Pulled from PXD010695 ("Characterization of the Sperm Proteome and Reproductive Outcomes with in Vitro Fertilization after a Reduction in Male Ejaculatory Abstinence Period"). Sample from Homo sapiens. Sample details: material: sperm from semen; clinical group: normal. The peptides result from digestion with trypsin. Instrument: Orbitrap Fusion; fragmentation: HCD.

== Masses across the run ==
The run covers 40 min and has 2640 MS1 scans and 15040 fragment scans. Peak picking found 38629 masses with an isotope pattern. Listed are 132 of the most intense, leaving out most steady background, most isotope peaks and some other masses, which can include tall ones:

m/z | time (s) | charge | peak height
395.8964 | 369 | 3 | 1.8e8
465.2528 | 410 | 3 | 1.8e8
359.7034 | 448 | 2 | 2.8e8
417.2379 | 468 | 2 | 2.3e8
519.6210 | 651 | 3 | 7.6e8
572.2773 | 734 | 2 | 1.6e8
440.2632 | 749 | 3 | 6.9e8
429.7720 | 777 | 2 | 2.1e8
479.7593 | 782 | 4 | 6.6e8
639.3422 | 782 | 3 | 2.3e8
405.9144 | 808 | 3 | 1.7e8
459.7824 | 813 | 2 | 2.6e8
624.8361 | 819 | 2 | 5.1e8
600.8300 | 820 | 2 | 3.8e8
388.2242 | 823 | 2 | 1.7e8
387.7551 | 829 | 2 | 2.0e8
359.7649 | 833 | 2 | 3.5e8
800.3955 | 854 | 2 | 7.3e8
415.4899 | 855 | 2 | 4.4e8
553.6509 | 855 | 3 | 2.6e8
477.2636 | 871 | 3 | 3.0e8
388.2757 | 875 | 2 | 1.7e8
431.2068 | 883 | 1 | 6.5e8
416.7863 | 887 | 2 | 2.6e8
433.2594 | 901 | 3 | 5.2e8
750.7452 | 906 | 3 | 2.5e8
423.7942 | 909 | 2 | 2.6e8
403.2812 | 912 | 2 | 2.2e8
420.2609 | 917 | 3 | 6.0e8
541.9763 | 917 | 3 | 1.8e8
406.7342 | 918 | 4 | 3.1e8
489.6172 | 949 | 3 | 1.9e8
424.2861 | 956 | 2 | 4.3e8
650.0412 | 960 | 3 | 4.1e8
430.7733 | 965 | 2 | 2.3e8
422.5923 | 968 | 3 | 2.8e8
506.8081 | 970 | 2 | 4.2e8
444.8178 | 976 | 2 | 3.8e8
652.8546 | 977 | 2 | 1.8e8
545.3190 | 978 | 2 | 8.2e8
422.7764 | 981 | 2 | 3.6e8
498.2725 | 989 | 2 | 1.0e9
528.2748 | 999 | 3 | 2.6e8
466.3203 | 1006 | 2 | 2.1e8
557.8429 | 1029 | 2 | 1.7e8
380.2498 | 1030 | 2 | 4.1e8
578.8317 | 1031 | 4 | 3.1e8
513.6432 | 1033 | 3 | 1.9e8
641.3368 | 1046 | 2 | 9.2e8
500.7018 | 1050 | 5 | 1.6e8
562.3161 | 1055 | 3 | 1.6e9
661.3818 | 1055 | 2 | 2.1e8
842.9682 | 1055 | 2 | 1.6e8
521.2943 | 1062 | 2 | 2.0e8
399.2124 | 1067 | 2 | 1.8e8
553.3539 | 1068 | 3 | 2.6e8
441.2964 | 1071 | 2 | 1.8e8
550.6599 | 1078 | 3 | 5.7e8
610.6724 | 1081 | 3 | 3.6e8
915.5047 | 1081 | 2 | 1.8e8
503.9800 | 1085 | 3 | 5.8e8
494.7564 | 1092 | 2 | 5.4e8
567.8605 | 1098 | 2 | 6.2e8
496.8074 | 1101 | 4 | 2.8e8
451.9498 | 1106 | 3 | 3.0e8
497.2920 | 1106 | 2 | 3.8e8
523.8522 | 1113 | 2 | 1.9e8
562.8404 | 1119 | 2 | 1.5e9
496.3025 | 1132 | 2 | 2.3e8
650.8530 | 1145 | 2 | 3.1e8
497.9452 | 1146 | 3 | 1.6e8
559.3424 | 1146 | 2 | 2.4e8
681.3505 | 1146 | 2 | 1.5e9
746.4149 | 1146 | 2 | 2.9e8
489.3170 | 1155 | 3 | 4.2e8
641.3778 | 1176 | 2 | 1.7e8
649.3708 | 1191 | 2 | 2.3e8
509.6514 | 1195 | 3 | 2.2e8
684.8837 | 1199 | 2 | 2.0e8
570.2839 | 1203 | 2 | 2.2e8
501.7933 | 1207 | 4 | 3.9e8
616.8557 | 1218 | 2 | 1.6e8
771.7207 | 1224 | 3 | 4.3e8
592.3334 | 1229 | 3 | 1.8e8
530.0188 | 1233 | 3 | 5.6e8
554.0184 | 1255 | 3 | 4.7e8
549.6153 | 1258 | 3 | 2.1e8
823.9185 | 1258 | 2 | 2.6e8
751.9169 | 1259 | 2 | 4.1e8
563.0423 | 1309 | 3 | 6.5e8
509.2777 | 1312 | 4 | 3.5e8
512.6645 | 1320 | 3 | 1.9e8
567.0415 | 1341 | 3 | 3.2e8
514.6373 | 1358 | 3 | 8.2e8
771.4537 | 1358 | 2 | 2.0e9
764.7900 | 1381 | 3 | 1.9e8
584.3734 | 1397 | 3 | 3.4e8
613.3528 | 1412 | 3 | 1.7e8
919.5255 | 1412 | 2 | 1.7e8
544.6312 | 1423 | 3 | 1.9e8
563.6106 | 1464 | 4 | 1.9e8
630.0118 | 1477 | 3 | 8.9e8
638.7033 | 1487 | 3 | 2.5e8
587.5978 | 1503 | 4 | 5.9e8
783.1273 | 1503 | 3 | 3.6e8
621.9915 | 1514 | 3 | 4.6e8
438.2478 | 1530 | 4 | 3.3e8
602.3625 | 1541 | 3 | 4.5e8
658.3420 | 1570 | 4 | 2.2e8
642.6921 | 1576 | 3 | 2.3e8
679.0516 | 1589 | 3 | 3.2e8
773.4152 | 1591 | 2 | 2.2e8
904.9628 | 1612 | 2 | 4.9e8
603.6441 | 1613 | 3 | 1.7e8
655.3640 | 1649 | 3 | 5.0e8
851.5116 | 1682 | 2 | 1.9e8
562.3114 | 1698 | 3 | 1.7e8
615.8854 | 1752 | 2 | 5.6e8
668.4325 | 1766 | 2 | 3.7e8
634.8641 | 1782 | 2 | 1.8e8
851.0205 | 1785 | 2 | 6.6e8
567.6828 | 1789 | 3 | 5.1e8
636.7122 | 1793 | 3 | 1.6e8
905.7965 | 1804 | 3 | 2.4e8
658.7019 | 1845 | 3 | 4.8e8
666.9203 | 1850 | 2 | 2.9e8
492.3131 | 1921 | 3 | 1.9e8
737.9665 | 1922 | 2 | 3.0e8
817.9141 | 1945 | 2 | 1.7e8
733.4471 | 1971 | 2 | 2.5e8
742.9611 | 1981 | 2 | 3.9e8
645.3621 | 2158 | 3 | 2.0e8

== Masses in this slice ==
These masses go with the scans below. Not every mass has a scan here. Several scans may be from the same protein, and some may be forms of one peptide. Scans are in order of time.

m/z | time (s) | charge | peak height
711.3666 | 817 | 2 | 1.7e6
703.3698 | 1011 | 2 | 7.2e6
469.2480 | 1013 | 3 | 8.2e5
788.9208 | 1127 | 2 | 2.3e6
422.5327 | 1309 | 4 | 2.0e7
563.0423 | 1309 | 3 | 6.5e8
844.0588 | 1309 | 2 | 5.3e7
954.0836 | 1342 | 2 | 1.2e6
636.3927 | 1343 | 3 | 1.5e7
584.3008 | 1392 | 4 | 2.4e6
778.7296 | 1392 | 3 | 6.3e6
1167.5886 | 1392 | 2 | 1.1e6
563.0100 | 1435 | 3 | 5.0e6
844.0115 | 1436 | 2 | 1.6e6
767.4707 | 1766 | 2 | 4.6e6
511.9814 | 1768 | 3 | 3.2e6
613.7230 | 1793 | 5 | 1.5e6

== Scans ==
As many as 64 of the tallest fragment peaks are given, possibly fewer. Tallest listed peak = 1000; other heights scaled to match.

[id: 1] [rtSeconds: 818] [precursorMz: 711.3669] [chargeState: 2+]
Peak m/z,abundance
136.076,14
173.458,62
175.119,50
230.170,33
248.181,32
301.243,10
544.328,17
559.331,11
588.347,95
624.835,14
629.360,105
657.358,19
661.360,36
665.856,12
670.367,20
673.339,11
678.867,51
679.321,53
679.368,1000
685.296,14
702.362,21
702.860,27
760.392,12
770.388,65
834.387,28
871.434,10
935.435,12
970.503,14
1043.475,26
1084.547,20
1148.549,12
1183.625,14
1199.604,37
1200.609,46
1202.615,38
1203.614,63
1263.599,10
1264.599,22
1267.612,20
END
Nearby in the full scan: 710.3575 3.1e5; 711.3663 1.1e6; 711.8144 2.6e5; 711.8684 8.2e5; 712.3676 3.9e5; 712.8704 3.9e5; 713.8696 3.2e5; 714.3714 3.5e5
Match: [TMT6plex]-GM[Oxidation]K[Succinyl]GDTVNVR
Posterior probability: 0.40
Next best: another sequence or form (prob. 0.60)
From: Outer dense fiber protein 2 (ODF2, Q5BJF6), if the peptide is right
Annotation: y(1) 175.119 | y(5) 588.347 | y(7) 760.392 | b(5) 834.387 | b(6) 935.435 | b(8) 1148.549 | y(8)-H2O 970.503 | b(5)-CH4SO 770.388 | b(6)-CH4SO 871.434 | b(8)-CH4SO 1084.547 | parent-CH4SO^2 679.368 | parent-H2O^2 702.362 | parent-NH3^2 702.860 | whole tag 230.170

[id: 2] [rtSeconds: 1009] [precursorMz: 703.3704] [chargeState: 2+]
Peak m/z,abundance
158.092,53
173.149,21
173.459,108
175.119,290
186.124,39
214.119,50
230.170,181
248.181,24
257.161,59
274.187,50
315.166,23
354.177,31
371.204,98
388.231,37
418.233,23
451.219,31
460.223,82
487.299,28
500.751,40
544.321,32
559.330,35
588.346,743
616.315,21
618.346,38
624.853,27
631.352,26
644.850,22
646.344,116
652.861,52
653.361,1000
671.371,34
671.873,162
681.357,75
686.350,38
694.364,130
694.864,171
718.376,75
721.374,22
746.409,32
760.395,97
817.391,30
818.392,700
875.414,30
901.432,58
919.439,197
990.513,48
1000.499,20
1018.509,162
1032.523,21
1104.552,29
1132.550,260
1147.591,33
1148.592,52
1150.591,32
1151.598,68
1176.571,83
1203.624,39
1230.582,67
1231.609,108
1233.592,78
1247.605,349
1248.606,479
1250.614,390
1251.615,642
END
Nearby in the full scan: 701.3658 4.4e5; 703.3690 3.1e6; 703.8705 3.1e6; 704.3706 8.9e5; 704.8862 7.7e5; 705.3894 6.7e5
Match: [TMT6plex]-GMK[Succinyl]GDTVNVR
Posterior probability: 0.90
Next best: none
From: Outer dense fiber protein 2 (ODF2, Q5BJF6)
Annotation: y(1) 175.119 | y(2) 274.187 | y(3) 388.231 | y(4) 487.299 | y(5) 588.346 | y(7) 760.395 | b(2) 418.233 | b(3) 646.344 | b(5) 818.392 | b(6) 919.439 | b(6)^2 460.223 | b(7) 1018.509 | b(8) 1132.550 | b(9) 1231.609 | b(9)^2 616.315 | y(1)-NH3 158.092 | y(2)-NH3 257.161 | y(3)-NH3 371.204 | b(6)-H2O 901.432 | b(6)-H2O^2 451.219 | b(7)-H2O 1000.499 | b(7)-H2O^2 500.751 | a(3) 618.346 | a(7) 990.513 | a(8) 1104.552 | a(9) 1203.624 | parent-H2O^2 694.364 | int. VN-CO 186.124 | int. VN 214.119 | int. TVN 315.166 | whole tag 230.170 | parent-H2O^2 isotope 694.864

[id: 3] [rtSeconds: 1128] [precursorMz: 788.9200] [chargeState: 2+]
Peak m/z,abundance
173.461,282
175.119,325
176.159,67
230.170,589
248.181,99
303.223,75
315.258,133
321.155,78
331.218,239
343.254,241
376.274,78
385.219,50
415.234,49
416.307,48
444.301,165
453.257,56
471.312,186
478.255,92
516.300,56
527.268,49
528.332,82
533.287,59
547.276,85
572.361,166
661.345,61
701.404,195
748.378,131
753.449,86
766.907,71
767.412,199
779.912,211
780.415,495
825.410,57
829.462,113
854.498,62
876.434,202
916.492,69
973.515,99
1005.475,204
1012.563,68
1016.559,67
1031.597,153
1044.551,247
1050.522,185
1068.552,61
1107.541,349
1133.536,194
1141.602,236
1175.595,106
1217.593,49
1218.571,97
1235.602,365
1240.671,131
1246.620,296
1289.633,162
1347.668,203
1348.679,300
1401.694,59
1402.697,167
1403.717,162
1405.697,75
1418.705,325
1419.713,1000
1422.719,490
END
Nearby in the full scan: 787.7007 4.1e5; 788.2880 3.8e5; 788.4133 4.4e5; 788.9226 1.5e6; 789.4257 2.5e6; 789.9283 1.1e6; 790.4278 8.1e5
Match: [TMT6plex]-TLQEQSGAMNIR
Posterior probability: 0.99
Next best: none
From: Vacuolar protein sorting-associated protein 52 homolog (VPS52, Q8N1B4)
Annotation: y(1) 175.119 | y(4) 533.287 | y(6) 661.345 | y(7) 748.378 | y(8) 876.434 | y(9) 1005.475 | y(10) 1133.536 | y(11) 1246.620 | b(1) 331.218 | b(2) 444.301 | b(3) 572.361 | b(4) 701.404 | b(5) 829.462 | b(6) 916.492 | b(7) 973.515 | b(8) 1044.551 | b(9) 1175.595 | b(10) 1289.633 | y(3)-NH3 385.219 | a(1) 303.223 | a(2) 416.307 | a(8) 1016.559 | parent-H2O^2 779.912 | whole tag 230.170
Another precursor seems to contribute: [TMT6plex]-LQGPQTSAEVYR (2+), giving b(2) 471.312 | b(3) 528.332 | b(5) 753.449 | y(7) 825.410 | b(6) 854.498 | b(8) 1012.563 | y(9) 1050.522 | y(10) 1107.541 | b(9) 1141.602 | y(11) 1235.602 | b(10) 1240.671

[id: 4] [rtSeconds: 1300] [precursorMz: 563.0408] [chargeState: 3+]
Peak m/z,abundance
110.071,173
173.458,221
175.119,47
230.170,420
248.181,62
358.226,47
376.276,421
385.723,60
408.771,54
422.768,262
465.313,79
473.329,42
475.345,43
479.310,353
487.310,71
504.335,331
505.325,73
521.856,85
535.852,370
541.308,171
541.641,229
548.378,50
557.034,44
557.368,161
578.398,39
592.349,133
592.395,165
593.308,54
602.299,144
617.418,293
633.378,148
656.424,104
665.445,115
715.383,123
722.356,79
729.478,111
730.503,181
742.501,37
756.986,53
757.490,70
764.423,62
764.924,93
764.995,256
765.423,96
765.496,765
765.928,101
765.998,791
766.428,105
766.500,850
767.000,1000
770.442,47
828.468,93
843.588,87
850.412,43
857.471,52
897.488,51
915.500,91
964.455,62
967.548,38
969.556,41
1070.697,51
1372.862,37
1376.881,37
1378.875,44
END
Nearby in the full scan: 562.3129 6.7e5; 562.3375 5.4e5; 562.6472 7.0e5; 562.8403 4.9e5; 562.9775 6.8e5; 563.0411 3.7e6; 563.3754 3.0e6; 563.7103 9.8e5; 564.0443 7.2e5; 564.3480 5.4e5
Match: [TMT6plex]-QK[TMT6plex]ELLLQK[TMT6plex]
Posterior probability: 0.99
Next best: none
From: Outer dense fiber protein 2 (ODF2, Q5BJF6)
Annotation: y(1) 376.276 | y(2) 504.335 | y(3) 617.418 | y(4) 730.503 | y(5) 843.588 | y(7)^2 665.445 | b(1) 358.226 | b(3)^2 422.768 | b(4)^2 479.310 | b(5) 1070.697 | b(5)^2 535.852 | b(6)^2 592.395 | b(7)^2 656.424 | y(2)-NH3 487.310 | parent-H2O^3 557.034 | parent-NH3^3 557.368 | whole tag 230.170
Another precursor seems to contribute: [TMT6plex]-EQDLLSHEQK[TMT6plex] (3+), giving b(3) 602.299 | y(3) 633.378 | b(4) 715.383 | b(5) 828.468 | y(5) 857.471 | b(6) 915.500

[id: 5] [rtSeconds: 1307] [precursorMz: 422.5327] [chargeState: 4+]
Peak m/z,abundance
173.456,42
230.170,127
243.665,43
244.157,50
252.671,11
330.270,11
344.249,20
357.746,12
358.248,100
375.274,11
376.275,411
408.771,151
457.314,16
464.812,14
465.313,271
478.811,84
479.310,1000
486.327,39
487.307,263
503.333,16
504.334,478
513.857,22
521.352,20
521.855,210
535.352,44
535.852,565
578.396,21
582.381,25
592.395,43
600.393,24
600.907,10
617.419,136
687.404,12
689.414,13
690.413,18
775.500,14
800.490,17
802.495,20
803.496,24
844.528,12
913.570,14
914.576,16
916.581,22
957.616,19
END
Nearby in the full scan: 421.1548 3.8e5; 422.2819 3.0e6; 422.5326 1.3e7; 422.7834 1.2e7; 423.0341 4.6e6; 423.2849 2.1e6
Same neutral mass as scan 4, in a different charge state and at about the same time. The peaks in common include that scan's b(4)^2, b(5)^2, b(6)^2, y(1), y(2) and y(3).
Match: [TMT6plex]-QK[TMT6plex]ELLLQK[TMT6plex]
Posterior probability: 0.99
Next best: none
From: Outer dense fiber protein 2 (ODF2, Q5BJF6)
Annotation: y(1) 376.275 | y(2) 504.334 | y(2)^2 252.671 | y(3) 617.419 | b(2)^2 358.248 | b(3) 844.528 | b(4) 957.616 | b(4)^2 479.310 | b(5)^2 535.852 | b(6)^2 592.395 | y(2)-H2O 486.327 | y(2)-NH3 487.307 | y(2)-NH3^2 244.157 | y(3)-NH3 600.393 | whole tag 230.170

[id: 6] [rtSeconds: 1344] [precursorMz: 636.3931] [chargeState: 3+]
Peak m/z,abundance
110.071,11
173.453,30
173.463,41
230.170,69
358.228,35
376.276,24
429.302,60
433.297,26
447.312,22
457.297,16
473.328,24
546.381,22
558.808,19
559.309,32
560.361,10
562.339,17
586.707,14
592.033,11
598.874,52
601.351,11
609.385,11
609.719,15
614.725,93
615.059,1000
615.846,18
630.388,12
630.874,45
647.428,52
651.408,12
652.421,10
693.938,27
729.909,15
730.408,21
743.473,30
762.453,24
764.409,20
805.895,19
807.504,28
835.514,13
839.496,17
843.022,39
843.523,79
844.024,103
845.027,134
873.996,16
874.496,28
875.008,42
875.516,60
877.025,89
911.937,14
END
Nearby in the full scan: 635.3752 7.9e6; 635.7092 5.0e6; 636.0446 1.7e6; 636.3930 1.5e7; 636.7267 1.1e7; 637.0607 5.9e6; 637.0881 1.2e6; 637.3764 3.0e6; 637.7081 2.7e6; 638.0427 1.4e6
Match: [TMT6plex]-QVM[Oxidation]ALK[TMT6plex]DTIGK[TMT6plex]
Posterior probability: 0.90
Next best: none
From: Outer dense fiber protein 2 (ODF2, Q5BJF6)
Annotation: y(1) 376.276 | y(2) 433.297 | y(3) 546.381 | y(4) 647.428 | y(5) 762.453 | y(6)^2 560.361 | y(8)^2 652.421 | b(1) 358.228 | b(2) 457.297 | b(7)^2 630.874 | a(2) 429.302 | parent-CH4SO^3 615.059 | parent-H2O^3 630.388 | whole tag 230.170

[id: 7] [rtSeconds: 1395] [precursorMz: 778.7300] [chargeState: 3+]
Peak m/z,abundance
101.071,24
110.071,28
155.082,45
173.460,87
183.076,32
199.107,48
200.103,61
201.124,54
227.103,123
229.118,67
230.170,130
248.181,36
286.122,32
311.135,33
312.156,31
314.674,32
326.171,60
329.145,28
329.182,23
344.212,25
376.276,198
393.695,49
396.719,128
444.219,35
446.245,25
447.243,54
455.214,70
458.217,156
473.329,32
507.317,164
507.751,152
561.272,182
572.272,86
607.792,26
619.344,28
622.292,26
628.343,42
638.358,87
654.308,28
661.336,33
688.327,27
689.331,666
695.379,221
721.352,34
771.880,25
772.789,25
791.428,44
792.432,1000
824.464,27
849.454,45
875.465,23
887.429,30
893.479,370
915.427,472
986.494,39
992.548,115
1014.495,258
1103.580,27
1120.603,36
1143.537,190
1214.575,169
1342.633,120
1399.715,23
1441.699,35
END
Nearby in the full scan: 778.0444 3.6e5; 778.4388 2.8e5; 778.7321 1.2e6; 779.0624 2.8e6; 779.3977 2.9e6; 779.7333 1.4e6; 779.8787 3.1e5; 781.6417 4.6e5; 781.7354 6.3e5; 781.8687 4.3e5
Match: [TMT6plex]-SEDQPEVEAQVTPGMMK[TMT6plex]
Posterior probability: 0.99
Next best: none
From: Thioredoxin domain-containing protein 3 (NME8, Q8N427)
Annotation: y(1) 376.276 | y(2) 507.317 | y(3) 638.358 | y(4) 695.379 | y(5) 792.432 | y(5)^2 396.719 | y(6) 893.479 | y(6)^2 447.243 | y(7) 992.548 | y(8) 1120.603 | b(2) 446.245 | b(3) 561.272 | b(4) 689.331 | b(6) 915.427 | b(7) 1014.495 | b(8) 1143.537 | b(9) 1214.575 | b(10) 1342.633 | b(11) 1441.699 | y(6)-H2O 875.465 | y(8)-NH3 1103.580 | a(4) 661.336 | a(6) 887.429 | a(7) 986.494 | int. PG 155.082 | int. TP 199.107 | int. AQ 200.103 | int. VT 201.124 | int. PE 227.103 | int. EV 229.118 | int. PGM 286.122 | int. EAQ-H2O 311.135 | int. PEV 326.171 | int. EAQ 329.145 | int. QVT 329.182 | int. PEVE 455.214 | int. PEVEAQ 654.308 | immonium Q 101.071 | whole tag 230.170

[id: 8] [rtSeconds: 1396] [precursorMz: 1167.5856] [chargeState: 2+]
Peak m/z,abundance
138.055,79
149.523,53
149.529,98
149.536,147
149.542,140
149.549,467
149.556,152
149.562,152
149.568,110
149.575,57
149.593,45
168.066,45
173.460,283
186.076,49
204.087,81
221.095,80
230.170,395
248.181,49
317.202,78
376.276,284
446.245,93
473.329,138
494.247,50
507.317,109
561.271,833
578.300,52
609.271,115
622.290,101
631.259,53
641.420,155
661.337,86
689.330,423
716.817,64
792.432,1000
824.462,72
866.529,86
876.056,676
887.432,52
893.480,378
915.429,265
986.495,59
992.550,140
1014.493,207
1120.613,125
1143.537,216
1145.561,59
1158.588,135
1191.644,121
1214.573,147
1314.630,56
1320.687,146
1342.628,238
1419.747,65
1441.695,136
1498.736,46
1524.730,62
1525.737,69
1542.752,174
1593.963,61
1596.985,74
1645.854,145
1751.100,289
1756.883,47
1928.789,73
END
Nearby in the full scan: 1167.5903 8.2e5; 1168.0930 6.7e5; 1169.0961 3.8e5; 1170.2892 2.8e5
The same neutral mass as scan 7, in a different charge state and at about the same time. Recurring here: scan 7's b(10), b(11), y(1), y(2), y(5), y(6), y(7) and y(8).
Match: [TMT6plex]-SEDQPEVEAQVTPGMMK[TMT6plex]
Posterior probability: 0.99
Next best: none
From: Thioredoxin domain-containing protein 3 (NME8, Q8N427)
Annotation: y(1) 376.276 | y(2) 507.317 | y(5) 792.432 | y(6) 893.480 | y(7) 992.550 | y(8) 1120.613 | y(9) 1191.644 | y(10) 1320.687 | y(11) 1419.747 | y(13) 1645.854 | b(1) 317.202 | b(2) 446.245 | b(3) 561.271 | b(4) 689.330 | b(6) 915.429 | b(7) 1014.493 | b(8) 1143.537 | b(9) 1214.573 | b(10) 1342.628 | b(11) 1441.695 | b(12) 1542.752 | y(14)-NH3 1756.883 | b(12)-H2O 1524.730 | a(4) 661.337 | a(6) 887.432 | a(7) 986.495 | a(10) 1314.630 | parent-H2O^2 1158.588 | whole tag 230.170 | b(12)-H2O isotope 1525.737

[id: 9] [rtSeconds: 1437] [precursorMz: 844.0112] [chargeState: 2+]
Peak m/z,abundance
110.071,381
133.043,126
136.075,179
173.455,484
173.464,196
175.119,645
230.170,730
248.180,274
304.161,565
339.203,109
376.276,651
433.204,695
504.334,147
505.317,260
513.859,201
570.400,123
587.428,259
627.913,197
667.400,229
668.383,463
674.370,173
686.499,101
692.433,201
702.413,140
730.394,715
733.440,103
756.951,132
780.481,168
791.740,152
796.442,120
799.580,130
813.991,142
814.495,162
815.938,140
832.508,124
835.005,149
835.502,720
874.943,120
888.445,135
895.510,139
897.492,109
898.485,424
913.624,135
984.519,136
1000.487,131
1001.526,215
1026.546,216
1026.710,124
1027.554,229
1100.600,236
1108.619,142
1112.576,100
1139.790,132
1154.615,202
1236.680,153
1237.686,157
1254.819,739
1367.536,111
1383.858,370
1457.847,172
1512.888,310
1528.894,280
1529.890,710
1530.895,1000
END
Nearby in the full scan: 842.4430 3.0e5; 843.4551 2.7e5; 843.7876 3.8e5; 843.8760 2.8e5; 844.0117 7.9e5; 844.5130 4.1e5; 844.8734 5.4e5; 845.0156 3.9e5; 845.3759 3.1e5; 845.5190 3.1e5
Match: [TMT6plex]-K[TMT6plex]VINLIDEER
Posterior probability: 0.99
Next best: none
From: Thioredoxin domain-containing protein 3 (NME8, Q8N427)
Annotation: y(1) 175.119 | y(2) 304.161 | y(3) 433.204 | y(7) 888.445 | y(8) 1001.526 | y(9) 1100.600 | b(1) 587.428 | b(2) 686.499 | b(3) 799.580 | b(4) 913.624 | b(5) 1026.710 | b(5)^2 513.859 | b(6) 1139.790 | b(6)^2 570.400 | b(7) 1254.819 | b(7)^2 627.913 | b(8) 1383.858 | b(8)^2 692.433 | b(9) 1512.888 | b(9)^2 756.951 | parent-H2O^2 835.005 | parent-NH3^2 835.502 | whole tag 230.170
Another precursor seems to contribute: [TMT6plex]-LGQSDPAPLQHQMDIYQK[TMT6plex] (3+), giving y(1) 376.276 | y(2) 504.334 | y(3) 667.400 | b(5) 730.394 | y(4) 780.481 | y(5) 895.510 | b(7) 898.485 | y(6) 1026.546 | b(9) 1108.619 | y(7) 1154.615 | b(10) 1236.680

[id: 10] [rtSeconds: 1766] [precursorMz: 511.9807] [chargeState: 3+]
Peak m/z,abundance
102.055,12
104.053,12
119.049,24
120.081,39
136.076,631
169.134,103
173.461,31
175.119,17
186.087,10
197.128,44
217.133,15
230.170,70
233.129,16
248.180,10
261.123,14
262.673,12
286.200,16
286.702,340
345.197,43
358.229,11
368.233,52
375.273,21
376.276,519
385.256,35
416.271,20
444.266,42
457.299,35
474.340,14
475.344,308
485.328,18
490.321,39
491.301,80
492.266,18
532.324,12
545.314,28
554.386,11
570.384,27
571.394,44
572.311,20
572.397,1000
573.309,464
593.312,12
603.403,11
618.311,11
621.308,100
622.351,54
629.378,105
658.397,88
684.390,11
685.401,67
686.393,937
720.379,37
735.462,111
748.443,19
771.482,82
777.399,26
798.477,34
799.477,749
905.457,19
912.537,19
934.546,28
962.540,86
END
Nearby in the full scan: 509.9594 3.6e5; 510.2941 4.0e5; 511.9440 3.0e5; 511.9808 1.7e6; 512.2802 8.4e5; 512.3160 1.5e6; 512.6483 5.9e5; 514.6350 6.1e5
Match: [TMT6plex]-DVELLYPVK[TMT6plex]
Posterior probability: 0.99
Next best: none
From: Epoxide hydrolase 1 (EPHX1, P07099)
Annotation: y(1) 376.276 | y(2) 475.344 | y(3) 572.397 | y(3)^2 286.702 | y(4) 735.462 | y(4)^2 368.233 | b(1) 345.197 | b(2) 444.266 | b(3) 573.309 | b(4) 686.393 | b(5) 799.477 | b(6) 962.540 | y(3)-H2O 554.386 | a(2) 416.271 | a(3) 545.314 | a(4) 658.397 | a(5) 771.482 | a(6) 934.546 | int. PV-CO 169.134 | int. PV 197.128 | int. YP-CO 233.129 | int. YP 261.123 | immonium E 102.055 | immonium Y 136.076 | whole tag 230.170

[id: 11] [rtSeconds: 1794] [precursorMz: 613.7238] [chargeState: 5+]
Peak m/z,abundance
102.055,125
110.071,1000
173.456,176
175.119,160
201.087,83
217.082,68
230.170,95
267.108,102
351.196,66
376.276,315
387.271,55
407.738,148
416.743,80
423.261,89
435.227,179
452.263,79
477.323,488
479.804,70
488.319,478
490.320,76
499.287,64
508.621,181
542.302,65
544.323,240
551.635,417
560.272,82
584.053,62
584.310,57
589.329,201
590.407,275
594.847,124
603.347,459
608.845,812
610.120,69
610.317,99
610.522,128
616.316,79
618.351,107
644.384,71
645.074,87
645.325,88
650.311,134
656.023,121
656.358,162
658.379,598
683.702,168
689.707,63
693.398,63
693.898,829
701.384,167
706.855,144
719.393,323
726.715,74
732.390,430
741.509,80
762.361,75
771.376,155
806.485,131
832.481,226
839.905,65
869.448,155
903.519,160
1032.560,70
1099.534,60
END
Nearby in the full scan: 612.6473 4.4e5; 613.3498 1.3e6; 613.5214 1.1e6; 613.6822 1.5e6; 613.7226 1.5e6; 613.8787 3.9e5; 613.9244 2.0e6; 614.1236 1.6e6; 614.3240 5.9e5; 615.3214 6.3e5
Match: [TMT6plex]-K[TMT6plex]EELEEVAHELAETEHEN[Deamidated]TVLR
Posterior probability: 0.99
Next best: none
From: Outer dense fiber protein 2 (ODF2, Q5BJF6)
Annotation: y(1) 175.119 | y(3) 387.271 | y(4) 488.319 | y(5) 603.347 | y(6) 732.390 | y(7) 869.448 | y(7)^2 435.227 | y(9) 1099.534 | y(11)^2 650.311 | y(12)^2 706.855 | y(13)^2 771.376 | y(14)^2 839.905 | y(14)^3 560.272 | b(3)^2 423.261 | b(4)^2 479.804 | b(5)^2 544.323 | b(6)^2 608.845 | b(7)^2 658.379 | b(8)^2 693.898 | b(9)^3 508.621 | b(10)^3 551.635 | b(11)^3 589.329 | b(13)^3 656.023 | b(14)^3 689.707 | parent-H2O^5 610.120 | parent-NH3^5 610.317 | int. AE 201.087 | int. N[Deamidated]T 217.082 | int. HE 267.108 | immonium E 102.055 | immonium H 110.071 | whole tag 230.170 | parent-NH3^5 isotope 610.522 | b(13)^3 isotope 656.358

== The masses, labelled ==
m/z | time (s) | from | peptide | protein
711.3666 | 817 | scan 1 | [TMT6plex]-GM[Oxidation]K[Succinyl]GDTVNVR (only a guess) | ODF2, if the peptide is right
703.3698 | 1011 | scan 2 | [TMT6plex]-GMK[Succinyl]GDTVNVR | ODF2
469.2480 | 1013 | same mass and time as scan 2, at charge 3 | [TMT6plex]-GMK[Succinyl]GDTVNVR | ODF2
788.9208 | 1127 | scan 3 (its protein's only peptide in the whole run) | [TMT6plex]-TLQEQSGAMNIR | VPS52 (rests on one peptide)
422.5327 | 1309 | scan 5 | [TMT6plex]-QK[TMT6plex]ELLLQK[TMT6plex] | ODF2
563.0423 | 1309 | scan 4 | [TMT6plex]-QK[TMT6plex]ELLLQK[TMT6plex] | ODF2
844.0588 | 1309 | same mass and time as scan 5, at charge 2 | [TMT6plex]-QK[TMT6plex]ELLLQK[TMT6plex] | ODF2
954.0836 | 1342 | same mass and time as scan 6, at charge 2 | [TMT6plex]-QVM[Oxidation]ALK[TMT6plex]DTIGK[TMT6plex] | ODF2
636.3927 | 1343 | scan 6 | [TMT6plex]-QVM[Oxidation]ALK[TMT6plex]DTIGK[TMT6plex] | ODF2
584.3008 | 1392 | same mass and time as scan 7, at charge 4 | [TMT6plex]-SEDQPEVEAQVTPGMMK[TMT6plex] | NME8
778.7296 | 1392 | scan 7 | [TMT6plex]-SEDQPEVEAQVTPGMMK[TMT6plex] | NME8
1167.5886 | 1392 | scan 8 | [TMT6plex]-SEDQPEVEAQVTPGMMK[TMT6plex] | NME8
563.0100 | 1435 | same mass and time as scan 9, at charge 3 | [TMT6plex]-K[TMT6plex]VINLIDEER | NME8
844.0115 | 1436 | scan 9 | [TMT6plex]-K[TMT6plex]VINLIDEER | NME8
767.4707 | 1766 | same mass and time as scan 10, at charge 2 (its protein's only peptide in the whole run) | [TMT6plex]-DVELLYPVK[TMT6plex] | EPHX1 (rests on one peptide)
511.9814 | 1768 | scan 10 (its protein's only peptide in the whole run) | [TMT6plex]-DVELLYPVK[TMT6plex] | EPHX1 (rests on one peptide)
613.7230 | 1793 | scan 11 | [TMT6plex]-K[TMT6plex]EELEEVAHELAETEHEN[Deamidated]TVLR | ODF2

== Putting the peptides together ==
- Scans 2, 4, 5, 6 and 11: 4 peptides of Outer dense fiber protein 2 (ODF2, Q5BJF6). These scans cover residues 47-56, 159-180, 224-234 and 252-259 of its 829 residues. Scan 1 may belong here too.
- Scans 7, 8 and 9: 2 peptides of Thioredoxin domain-containing protein 3 (NME8, Q8N427). These scans cover residues 109-118 and 252-268 of its 588 residues.